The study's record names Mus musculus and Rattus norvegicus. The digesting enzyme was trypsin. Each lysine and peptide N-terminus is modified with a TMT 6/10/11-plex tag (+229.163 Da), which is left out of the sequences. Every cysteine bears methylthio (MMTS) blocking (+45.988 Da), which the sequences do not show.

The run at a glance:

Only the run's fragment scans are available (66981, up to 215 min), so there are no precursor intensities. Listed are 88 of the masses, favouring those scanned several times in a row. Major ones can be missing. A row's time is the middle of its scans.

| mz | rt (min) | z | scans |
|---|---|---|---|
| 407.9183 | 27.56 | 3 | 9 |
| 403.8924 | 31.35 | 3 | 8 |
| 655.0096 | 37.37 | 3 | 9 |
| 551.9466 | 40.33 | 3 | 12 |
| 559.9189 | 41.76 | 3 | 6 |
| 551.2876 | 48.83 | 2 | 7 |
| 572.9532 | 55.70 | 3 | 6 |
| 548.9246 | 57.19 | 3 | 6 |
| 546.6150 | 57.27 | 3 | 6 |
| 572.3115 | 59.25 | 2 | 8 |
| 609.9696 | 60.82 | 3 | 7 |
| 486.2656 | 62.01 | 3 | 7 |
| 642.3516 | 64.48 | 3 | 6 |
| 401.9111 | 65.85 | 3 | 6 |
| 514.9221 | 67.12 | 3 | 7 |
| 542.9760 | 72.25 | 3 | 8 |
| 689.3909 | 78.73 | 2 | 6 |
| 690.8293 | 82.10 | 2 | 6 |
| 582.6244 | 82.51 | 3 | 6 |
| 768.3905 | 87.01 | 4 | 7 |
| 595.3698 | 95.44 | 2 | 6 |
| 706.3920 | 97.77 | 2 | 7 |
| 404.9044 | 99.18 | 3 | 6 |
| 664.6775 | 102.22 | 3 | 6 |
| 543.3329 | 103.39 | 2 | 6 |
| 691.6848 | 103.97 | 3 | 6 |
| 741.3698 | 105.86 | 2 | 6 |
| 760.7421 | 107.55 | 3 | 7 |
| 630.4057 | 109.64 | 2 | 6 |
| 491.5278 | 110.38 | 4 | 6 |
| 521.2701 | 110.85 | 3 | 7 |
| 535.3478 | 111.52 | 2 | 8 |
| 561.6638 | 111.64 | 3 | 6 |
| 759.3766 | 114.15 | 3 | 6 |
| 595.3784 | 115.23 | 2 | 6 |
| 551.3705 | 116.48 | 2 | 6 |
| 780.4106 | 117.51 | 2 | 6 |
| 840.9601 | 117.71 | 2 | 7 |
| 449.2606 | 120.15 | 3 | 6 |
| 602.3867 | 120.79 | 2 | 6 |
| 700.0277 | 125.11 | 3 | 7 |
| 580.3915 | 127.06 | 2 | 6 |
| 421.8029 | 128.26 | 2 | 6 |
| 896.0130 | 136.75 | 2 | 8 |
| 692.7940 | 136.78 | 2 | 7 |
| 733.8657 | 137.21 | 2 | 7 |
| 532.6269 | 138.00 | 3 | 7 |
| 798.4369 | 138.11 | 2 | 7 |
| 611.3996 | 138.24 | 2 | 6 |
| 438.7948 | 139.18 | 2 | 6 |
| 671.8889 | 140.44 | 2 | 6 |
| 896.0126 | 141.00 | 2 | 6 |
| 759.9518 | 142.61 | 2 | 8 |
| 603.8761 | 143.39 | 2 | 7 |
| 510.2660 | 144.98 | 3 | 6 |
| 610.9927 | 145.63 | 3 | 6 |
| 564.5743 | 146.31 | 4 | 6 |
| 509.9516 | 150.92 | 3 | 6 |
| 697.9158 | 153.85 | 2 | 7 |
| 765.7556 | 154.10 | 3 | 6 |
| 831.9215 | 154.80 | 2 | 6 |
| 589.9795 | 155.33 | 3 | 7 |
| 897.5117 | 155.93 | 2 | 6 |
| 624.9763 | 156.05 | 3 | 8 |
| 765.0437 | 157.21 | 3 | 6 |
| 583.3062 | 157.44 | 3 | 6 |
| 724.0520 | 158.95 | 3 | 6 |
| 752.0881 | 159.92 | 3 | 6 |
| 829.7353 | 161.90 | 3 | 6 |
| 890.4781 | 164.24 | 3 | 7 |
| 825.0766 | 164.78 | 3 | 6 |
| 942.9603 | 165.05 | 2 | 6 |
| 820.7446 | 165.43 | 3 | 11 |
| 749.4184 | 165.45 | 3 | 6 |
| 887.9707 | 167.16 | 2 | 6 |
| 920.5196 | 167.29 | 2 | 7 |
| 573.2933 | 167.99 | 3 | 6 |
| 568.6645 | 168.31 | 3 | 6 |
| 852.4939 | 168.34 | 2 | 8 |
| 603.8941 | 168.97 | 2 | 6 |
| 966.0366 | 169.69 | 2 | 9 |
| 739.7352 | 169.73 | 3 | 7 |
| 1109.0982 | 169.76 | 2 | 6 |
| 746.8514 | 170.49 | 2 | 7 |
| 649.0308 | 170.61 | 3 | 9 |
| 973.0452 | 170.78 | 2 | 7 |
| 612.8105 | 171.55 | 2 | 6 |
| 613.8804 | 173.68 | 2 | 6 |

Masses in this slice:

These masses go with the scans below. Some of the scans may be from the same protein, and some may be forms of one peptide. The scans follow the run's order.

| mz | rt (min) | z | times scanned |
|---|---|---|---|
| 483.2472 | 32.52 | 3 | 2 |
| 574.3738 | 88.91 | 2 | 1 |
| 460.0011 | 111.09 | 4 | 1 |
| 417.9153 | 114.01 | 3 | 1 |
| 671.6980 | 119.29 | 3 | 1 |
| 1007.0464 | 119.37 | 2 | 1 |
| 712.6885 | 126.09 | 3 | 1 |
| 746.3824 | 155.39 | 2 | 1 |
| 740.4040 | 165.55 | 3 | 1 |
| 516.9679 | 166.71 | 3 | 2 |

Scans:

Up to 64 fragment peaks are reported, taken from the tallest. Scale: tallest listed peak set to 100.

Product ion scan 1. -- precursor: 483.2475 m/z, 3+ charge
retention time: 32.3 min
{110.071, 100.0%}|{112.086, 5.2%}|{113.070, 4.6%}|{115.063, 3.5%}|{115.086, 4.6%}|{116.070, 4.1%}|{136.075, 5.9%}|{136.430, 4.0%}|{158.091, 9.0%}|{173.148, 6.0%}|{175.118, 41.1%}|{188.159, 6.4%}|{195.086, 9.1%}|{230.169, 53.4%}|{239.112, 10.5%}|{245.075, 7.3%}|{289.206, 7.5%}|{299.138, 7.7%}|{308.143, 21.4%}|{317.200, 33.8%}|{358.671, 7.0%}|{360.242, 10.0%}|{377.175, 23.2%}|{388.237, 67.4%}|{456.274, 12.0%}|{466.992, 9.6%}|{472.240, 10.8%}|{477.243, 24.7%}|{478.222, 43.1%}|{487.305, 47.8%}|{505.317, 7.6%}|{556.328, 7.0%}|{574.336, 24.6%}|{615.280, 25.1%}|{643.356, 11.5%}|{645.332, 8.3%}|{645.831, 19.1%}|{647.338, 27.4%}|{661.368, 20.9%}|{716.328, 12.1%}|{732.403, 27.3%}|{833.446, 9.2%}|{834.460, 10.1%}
Peak identities:
- 175.118: y1
- 377.175: y3
- 478.222: y4
- 615.280: y5
- 308.143: y5^2
- 716.328: y6
- 358.671: y6^2
- 317.200: b1
- 388.237: b2
- 487.305: b3
- 574.336: b4
- 661.368: b5
- 732.403: b6
- 833.446: b7
- 158.091: y1-NH3
- 299.138: y5-H2O^2
- 556.328: b4-H2O
- 643.356: b5-H2O
- 289.206: a1
- 360.242: a2
- 477.243: precursor-H2O^3
- 239.112: internal TH
- 110.071: immonium H
- 112.086: immonium R-NH3
- 230.169: intact tag
Matches:
  SAVSSATHTSDR - 0.99

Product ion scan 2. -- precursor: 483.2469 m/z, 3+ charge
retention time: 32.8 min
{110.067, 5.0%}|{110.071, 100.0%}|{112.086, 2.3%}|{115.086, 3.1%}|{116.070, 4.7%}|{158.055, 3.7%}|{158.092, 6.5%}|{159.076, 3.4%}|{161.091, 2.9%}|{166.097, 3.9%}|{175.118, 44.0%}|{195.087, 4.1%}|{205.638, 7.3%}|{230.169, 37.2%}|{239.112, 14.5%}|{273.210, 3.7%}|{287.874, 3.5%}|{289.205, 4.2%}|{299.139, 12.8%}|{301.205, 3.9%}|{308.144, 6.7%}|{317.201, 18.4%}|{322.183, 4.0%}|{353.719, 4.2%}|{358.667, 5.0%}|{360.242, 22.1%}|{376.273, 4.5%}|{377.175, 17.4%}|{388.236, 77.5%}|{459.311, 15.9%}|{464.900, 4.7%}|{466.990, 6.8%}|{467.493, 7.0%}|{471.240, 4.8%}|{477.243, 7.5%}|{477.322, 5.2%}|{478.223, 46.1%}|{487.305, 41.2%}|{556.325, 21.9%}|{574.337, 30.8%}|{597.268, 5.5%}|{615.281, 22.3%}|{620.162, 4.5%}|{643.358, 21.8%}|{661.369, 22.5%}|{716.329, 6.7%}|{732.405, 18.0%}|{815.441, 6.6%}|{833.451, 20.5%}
The same precursor as scan 1 and at about the same time. The peaks in common include that scan's b7, y1, y3, y4, y5, y5^2, y6 and y6^2.
Peak identities:
- 175.118: y1
- 377.175: y3
- 478.223: y4
- 615.281: y5
- 308.144: y5^2
- 716.329: y6
- 358.667: y6^2
- 317.201: b1
- 388.236: b2
- 487.305: b3
- 574.337: b4
- 661.369: b5
- 732.405: b6
- 833.451: b7
- 158.092: y1-NH3
- 597.268: y5-H2O
- 299.139: y5-H2O^2
- 556.325: b4-H2O
- 643.358: b5-H2O
- 815.441: b7-H2O
- 289.205: a1
- 360.242: a2
- 459.311: a3
- 477.243: precursor-H2O^3
- 159.076: internal SA
- 239.112: internal TH
- 110.071: immonium H
- 112.086: immonium R-NH3
- 230.169: intact tag
Matches:
  SAVSSATHTSDR - 0.99

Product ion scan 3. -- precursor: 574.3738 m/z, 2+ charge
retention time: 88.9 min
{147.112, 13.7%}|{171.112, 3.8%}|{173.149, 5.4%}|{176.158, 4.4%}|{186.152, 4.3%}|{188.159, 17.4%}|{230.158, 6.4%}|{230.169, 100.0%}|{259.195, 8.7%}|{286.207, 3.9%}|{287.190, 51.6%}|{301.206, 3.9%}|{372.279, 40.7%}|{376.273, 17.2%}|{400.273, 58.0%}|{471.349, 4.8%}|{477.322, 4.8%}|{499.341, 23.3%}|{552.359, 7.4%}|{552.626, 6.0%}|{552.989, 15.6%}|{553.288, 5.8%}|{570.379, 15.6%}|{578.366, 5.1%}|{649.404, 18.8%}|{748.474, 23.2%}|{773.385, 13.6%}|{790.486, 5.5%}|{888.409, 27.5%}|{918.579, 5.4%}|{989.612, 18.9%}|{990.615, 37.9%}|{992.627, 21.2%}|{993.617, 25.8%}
Peak identities:
- 376.273: y1
- 477.322: y2
- 578.366: y3
- 649.404: y4
- 748.474: y5
- 287.190: b1
- 400.273: b2
- 499.341: b3
- 570.379: b4
- 259.195: a1
- 372.279: a2
- 471.349: a3
- 171.112: internal VA
- 230.169: intact tag
Matches:
  GIVATTK - 0.99

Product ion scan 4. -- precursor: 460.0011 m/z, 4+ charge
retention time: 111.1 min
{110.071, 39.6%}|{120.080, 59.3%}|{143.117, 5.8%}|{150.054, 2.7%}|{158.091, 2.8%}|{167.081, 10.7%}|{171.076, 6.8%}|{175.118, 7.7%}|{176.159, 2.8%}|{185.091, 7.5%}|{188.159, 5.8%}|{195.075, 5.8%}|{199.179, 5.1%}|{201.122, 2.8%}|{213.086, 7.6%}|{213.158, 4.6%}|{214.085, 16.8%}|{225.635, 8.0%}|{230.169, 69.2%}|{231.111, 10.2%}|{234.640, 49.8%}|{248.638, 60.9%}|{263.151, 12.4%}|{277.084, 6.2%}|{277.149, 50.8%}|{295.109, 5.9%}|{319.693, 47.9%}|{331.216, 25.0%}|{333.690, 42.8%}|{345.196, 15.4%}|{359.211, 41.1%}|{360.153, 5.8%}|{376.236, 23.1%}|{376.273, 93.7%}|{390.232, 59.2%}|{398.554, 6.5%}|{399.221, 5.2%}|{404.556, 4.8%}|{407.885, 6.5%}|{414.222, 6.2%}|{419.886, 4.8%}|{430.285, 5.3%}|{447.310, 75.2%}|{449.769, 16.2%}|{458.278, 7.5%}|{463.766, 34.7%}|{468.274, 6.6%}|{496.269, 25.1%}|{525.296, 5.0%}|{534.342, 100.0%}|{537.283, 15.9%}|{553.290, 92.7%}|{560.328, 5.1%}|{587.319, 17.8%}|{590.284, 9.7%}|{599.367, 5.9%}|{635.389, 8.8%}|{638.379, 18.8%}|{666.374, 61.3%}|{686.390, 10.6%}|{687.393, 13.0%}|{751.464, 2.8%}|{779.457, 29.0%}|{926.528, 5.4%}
Peak identities:
- 376.273: y1
- 447.310: y2
- 534.342: y3
- 635.389: y4
- 359.211: b1
- 496.269: b2
- 248.638: b2^2
- 553.290: b3
- 277.149: b3^2
- 666.374: b4
- 333.690: b4^2
- 779.457: b5
- 390.232: b5^2
- 926.528: b6
- 463.766: b6^2
- 537.283: b7^2
- 430.285: y2-NH3
- 331.216: a1
- 468.274: a2
- 525.296: a3
- 638.379: a4
- 751.464: a5
- 277.084: internal M(ox)E
- 295.109: internal FM(ox)
- 110.071: immonium H
- 120.080: immonium F
- 230.169: intact tag
Matches:
  EHGLIFM(ox)ETSAK - 0.99

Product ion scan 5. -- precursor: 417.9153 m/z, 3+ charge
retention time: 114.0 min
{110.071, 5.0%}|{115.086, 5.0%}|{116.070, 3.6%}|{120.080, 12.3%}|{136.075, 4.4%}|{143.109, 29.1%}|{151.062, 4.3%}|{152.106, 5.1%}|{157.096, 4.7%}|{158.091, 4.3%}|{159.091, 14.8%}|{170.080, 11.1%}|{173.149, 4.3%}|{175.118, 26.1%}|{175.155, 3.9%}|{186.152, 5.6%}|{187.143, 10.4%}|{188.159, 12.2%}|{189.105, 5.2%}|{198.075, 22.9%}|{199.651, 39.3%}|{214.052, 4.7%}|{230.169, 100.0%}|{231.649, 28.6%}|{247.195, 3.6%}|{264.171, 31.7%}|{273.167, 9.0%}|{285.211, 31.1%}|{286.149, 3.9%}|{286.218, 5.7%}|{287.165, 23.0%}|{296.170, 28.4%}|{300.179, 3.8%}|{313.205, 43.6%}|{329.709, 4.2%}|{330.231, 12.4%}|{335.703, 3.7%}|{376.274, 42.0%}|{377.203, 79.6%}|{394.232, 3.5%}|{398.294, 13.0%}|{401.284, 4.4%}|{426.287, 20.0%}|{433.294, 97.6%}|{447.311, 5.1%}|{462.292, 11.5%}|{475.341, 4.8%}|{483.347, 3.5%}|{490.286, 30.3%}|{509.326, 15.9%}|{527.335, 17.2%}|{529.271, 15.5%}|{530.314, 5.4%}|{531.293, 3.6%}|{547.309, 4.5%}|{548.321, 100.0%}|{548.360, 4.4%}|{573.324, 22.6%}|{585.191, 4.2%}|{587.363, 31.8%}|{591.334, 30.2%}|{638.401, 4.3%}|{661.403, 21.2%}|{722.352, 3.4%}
Peak identities:
- 376.274: y1
- 433.294: y2
- 548.321: y3
- 661.403: y4
- 377.203: b1
- 490.286: b2
- 591.334: b3
- 530.314: y3-H2O
- 531.293: y3-NH3
- 426.287: b2-CH4SO
- 527.335: b3-CH4SO
- 573.324: b3-H2O
- 462.292: a2
- 230.169: intact tag
Matches:
  M(ox)ITIDGK - 0.99

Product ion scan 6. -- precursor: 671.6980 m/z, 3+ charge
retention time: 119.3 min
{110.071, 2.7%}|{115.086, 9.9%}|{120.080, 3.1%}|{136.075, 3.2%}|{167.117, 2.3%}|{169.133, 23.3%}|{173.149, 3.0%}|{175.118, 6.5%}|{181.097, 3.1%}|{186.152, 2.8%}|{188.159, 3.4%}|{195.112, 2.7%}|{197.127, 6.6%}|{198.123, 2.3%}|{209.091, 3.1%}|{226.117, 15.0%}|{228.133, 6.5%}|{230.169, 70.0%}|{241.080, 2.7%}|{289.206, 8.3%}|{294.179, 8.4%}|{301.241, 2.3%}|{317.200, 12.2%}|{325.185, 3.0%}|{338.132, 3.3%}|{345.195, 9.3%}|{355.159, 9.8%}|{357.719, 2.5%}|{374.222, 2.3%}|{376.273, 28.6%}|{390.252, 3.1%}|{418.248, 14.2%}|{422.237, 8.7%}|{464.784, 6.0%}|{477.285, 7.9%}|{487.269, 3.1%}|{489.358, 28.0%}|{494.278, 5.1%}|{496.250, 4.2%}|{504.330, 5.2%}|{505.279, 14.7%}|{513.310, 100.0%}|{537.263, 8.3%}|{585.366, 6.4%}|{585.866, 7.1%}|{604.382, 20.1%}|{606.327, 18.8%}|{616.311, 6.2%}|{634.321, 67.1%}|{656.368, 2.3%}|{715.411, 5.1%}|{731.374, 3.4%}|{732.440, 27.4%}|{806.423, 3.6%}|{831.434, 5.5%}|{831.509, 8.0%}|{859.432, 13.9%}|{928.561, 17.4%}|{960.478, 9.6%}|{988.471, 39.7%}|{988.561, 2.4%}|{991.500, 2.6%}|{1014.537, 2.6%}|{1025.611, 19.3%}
Peak identities:
- 376.273: y1
- 489.358: y2
- 604.382: y3
- 732.440: y4
- 831.509: y5
- 928.561: y6
- 464.784: y6^2
- 1025.611: y7
- 513.310: y7^2
- 317.200: b1
- 418.248: b2
- 505.279: b3
- 634.321: b4
- 731.374: b5
- 859.432: b6
- 988.471: b7
- 294.179: y3-NH3^2
- 715.411: y4-NH3
- 357.719: y4-H2O^2
- 487.269: b3-H2O
- 616.311: b4-H2O
- 289.206: a1
- 390.252: a2
- 477.285: a3
- 606.327: a4
- 831.434: a6
- 960.478: a7
- 167.117: internal PP-CO
- 169.133: internal PV-CO
- 195.112: internal PP
- 197.127: internal PV
- 198.123: internal PQ-CO
- 226.117: internal PQ
- 228.133: internal VQ
- 325.185: internal PVQ
- 355.159: internal EPQ
- 422.237: internal PPVQ
- 537.263: internal PPVQD
- 230.169: intact tag
Matches:
  STSEPQEPPVQDLK - 0.99

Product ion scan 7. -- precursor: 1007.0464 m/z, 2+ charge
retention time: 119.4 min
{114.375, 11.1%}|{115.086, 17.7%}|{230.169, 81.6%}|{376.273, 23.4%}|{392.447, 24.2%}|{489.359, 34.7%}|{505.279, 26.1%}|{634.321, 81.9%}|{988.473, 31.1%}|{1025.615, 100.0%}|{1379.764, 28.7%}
Same neutral mass as scan 6, at another charge and at about the same time. The peaks in common include that scan's b3, b4, b7, y1, y2 and y7.
Peak identities:
- 376.273: y1
- 489.359: y2
- 1025.615: y7
- 1379.764: y10
- 505.279: b3
- 634.321: b4
- 988.473: b7
- 230.169: intact tag
Matches:
  STSEPQEPPVQDLK - 0.90

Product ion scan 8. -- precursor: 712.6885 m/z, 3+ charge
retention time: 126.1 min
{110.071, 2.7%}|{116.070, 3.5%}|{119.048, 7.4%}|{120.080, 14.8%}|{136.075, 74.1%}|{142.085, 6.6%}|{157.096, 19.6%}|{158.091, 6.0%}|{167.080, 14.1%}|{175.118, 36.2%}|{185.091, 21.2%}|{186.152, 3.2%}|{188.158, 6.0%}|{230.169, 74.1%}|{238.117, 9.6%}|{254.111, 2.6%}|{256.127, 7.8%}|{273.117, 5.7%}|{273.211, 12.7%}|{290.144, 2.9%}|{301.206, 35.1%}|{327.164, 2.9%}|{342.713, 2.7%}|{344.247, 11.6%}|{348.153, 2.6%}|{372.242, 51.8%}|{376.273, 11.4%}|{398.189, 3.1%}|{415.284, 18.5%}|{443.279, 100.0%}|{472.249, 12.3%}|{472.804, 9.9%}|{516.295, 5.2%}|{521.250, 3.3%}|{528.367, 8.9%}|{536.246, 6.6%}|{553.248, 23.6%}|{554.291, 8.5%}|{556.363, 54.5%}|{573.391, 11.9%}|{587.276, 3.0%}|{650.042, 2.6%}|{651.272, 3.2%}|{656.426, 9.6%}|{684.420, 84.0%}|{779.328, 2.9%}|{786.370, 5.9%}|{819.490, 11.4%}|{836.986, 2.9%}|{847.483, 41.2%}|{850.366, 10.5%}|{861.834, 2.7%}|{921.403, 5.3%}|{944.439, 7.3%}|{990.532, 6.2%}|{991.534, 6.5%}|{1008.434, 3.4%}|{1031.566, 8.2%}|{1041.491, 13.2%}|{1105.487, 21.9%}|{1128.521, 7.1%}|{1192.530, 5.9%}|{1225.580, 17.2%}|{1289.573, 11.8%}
Peak identities:
- 175.118: y1
- 290.144: y2
- 536.246: y4
- 651.272: y5
- 779.328: y6
- 850.366: y7
- 921.403: y8
- 1008.434: y9
- 1105.487: y10
- 553.248: y10^2
- 1192.530: y11
- 1289.573: y12
- 301.206: b1
- 372.242: b2
- 443.279: b3
- 556.363: b4
- 684.420: b5
- 847.483: b6
- 1031.566: b8
- 158.091: y1-NH3
- 273.117: y2-NH3
- 472.249: y4-CH4SO
- 587.276: y5-CH4SO
- 786.370: y7-CH4SO
- 944.439: y9-CH4SO
- 1041.491: y10-CH4SO
- 521.250: y10-CH4SO^2
- 1128.521: y11-CH4SO
- 1225.580: y12-CH4SO
- 273.211: a1
- 344.247: a2
- 415.284: a3
- 528.367: a4
- 656.426: a5
- 819.490: a6
- 157.096: internal PS-CO
- 167.080: internal PS-H2O
- 185.091: internal PS
- 238.117: internal PSA-H2O
- 256.127: internal PSA
- 327.164: internal PSAA
- 348.153: internal YPS
- 136.075: immonium Y
- 230.169: intact tag
Matches:
  AAALQYPSPSAAQDM(ox)VDR - 0.99

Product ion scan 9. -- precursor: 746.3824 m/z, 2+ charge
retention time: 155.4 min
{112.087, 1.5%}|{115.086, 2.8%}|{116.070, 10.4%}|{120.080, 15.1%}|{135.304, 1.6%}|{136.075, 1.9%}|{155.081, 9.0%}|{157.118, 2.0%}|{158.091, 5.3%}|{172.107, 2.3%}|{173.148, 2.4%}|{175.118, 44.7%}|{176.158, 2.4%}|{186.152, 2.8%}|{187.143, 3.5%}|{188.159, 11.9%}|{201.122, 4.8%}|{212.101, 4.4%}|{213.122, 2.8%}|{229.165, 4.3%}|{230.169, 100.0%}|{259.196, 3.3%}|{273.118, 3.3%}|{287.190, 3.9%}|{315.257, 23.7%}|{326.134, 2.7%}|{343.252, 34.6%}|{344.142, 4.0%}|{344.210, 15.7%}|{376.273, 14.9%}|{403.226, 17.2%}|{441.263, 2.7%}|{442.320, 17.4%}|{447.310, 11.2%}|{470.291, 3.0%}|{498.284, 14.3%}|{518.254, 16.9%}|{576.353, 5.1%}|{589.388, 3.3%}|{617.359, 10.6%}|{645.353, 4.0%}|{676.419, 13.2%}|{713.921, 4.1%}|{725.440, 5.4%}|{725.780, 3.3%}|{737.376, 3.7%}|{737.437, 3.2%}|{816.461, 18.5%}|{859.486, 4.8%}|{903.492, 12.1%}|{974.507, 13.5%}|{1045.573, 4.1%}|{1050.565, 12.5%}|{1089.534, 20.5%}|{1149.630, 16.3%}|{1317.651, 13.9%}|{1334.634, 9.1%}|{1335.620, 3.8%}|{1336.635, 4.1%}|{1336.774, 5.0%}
Peak identities:
- 175.118: y1
- 403.226: y3
- 518.254: y4
- 287.190: b1
- 344.210: b2
- 441.263: b3
- 498.284: b4
- 645.353: b5
- 859.486: b7
- 974.507: b8
- 1089.534: b9
- 1317.651: b11
- 158.091: y1-NH3
- 273.118: y2-NH3
- 259.196: a1
- 470.291: a4
- 617.359: a5
- 737.376: precursor-H2O^2
- 212.101: internal GPG
- 344.142: internal LDD
- 112.087: immonium R-NH3
- 120.080: immonium F
- 230.169: intact tag
Matches:
  GGPGFTLDDLDR - 0.99

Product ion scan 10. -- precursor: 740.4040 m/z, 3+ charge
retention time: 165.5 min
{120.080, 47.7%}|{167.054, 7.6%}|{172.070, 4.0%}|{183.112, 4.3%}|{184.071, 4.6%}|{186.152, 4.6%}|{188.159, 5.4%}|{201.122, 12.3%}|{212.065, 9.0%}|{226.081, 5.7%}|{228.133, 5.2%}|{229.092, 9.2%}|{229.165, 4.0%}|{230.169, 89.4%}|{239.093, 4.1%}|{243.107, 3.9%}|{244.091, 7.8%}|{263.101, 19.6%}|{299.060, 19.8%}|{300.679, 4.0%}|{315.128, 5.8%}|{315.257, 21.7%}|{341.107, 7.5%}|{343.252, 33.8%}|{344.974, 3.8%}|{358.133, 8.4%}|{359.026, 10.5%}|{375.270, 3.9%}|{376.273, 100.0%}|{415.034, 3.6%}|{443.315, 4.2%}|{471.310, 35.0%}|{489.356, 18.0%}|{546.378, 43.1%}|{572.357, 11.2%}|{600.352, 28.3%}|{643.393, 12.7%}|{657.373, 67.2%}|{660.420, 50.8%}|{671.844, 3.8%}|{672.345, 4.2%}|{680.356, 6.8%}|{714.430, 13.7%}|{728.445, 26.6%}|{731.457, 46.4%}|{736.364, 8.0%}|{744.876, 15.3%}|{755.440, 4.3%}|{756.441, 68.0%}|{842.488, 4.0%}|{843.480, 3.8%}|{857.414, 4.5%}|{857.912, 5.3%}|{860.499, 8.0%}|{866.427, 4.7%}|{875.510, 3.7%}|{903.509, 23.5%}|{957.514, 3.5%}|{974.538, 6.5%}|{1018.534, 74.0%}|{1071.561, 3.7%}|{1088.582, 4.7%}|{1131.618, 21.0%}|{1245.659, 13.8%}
Peak identities:
- 376.273: y1
- 489.356: y2
- 546.378: y3
- 660.420: y4
- 731.457: y5
- 860.499: y6
- 974.538: y7
- 1088.582: y8
- 343.252: b1
- 471.310: b2
- 600.352: b3
- 657.373: b4
- 756.441: b5
- 903.509: b6
- 1018.534: b7
- 1131.618: b8
- 1245.659: b9
- 643.393: y4-NH3
- 714.430: y5-NH3
- 842.488: y6-H2O
- 843.480: y6-NH3
- 957.514: y7-NH3
- 1071.561: y8-NH3
- 866.427: y14-NH3^2
- 315.257: a1
- 443.315: a2
- 572.357: a3
- 728.445: a5
- 875.510: a6
- 172.070: internal NG
- 226.081: internal NE-H2O
- 228.133: internal IN
- 229.092: internal NN
- 243.107: internal ANG
- 244.091: internal NE
- 263.101: internal FD
- 315.128: internal QEG
- 358.133: internal NNE
- 120.080: immonium F
- 230.169: intact tag
Matches:
  IQEGVFDINNEANGIK - 0.99

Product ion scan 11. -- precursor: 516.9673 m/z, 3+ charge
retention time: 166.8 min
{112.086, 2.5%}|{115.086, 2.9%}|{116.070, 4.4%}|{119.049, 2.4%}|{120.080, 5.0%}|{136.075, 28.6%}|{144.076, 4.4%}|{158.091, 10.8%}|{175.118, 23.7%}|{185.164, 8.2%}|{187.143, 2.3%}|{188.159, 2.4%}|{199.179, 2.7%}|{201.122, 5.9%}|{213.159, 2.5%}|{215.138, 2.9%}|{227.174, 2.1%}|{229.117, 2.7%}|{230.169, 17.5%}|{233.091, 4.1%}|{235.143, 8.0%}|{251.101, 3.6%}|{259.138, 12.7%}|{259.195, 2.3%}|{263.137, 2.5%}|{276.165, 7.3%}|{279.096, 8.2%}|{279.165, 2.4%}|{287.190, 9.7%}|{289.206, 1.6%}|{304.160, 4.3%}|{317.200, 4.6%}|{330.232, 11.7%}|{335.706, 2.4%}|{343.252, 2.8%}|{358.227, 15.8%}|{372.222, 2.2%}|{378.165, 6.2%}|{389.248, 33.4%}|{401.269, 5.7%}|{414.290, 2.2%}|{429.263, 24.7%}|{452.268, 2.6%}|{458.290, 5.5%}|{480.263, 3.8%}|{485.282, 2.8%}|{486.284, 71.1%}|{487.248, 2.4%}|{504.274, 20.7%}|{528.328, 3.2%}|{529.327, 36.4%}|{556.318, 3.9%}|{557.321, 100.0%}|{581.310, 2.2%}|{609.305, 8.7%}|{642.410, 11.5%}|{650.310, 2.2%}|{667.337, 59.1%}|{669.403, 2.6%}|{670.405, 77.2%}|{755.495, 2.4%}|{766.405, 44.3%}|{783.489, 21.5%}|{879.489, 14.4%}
Peak identities:
- 175.118: y1
- 276.165: y2
- 389.248: y3
- 504.274: y4
- 667.337: y5
- 766.405: y6
- 879.489: y7
- 287.190: b1
- 358.227: b2
- 429.263: b3
- 486.284: b4
- 557.321: b5
- 670.405: b6
- 783.489: b7
- 158.091: y1-NH3
- 259.138: y2-NH3
- 372.222: y3-NH3
- 487.248: y4-NH3
- 650.310: y5-NH3
- 259.195: a1
- 330.232: a2
- 401.269: a3
- 458.290: a4
- 529.327: a5
- 642.410: a6
- 755.495: a7
- 185.164: internal LV-CO
- 187.143: internal IT-CO
- 199.179: internal LL-CO
- 201.122: internal DI-CO
- 213.159: internal LV
- 215.138: internal IT
- 227.174: internal LL
- 229.117: internal DI
- 235.143: internal VY-CO
- 251.101: internal YD-CO
- 263.137: internal VY
- 279.096: internal YD
- 378.165: internal VYD
- 112.086: immonium R-NH3
- 136.075: immonium Y
- 230.169: intact tag
Matches:
  GAAGALLVYDITR - 0.99

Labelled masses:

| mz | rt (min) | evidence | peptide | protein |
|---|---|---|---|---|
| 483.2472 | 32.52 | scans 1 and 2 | SAVSSATHTSDR | Bcar1 |
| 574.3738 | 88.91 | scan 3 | GIVATTK | Bcar1 |
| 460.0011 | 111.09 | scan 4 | EHGLIFM(ox)ETSAK | Rab2a (or a close relative) |
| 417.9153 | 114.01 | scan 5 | M(ox)ITIDGK | Rab2a |
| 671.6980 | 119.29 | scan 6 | STSEPQEPPVQDLK | Bcar1 |
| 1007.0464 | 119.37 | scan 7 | STSEPQEPPVQDLK | Bcar1 |
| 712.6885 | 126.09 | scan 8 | AAALQYPSPSAAQDM(ox)VDR | Bcar1 |
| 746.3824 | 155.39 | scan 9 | GGPGFTLDDLDR | Bcar1 |
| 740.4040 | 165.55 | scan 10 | IQEGVFDINNEANGIK | Rab2a |
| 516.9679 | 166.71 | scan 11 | GAAGALLVYDITR | Rab2a (or a close relative) |

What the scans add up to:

- Scans 1, 2, 3, 6, 7, 8 and 9: 5 peptides of Breast cancer anti-estrogen resistance protein 1 (Bcar1, Q63767, Rattus norvegicus). These scans cover residues 590-603, 622-633, 665-676 and 923-947 of its 968 residues.
- Scans 4, 5, 10 and 11: 4 peptides of Ras-related protein Rab-2A (Rab2a, P05712, Rattus norvegicus). These scans cover residues 47-53, 78-90, 140-151 and 171-186 of its 212 residues. 2 of the peptides could also come from a close relative.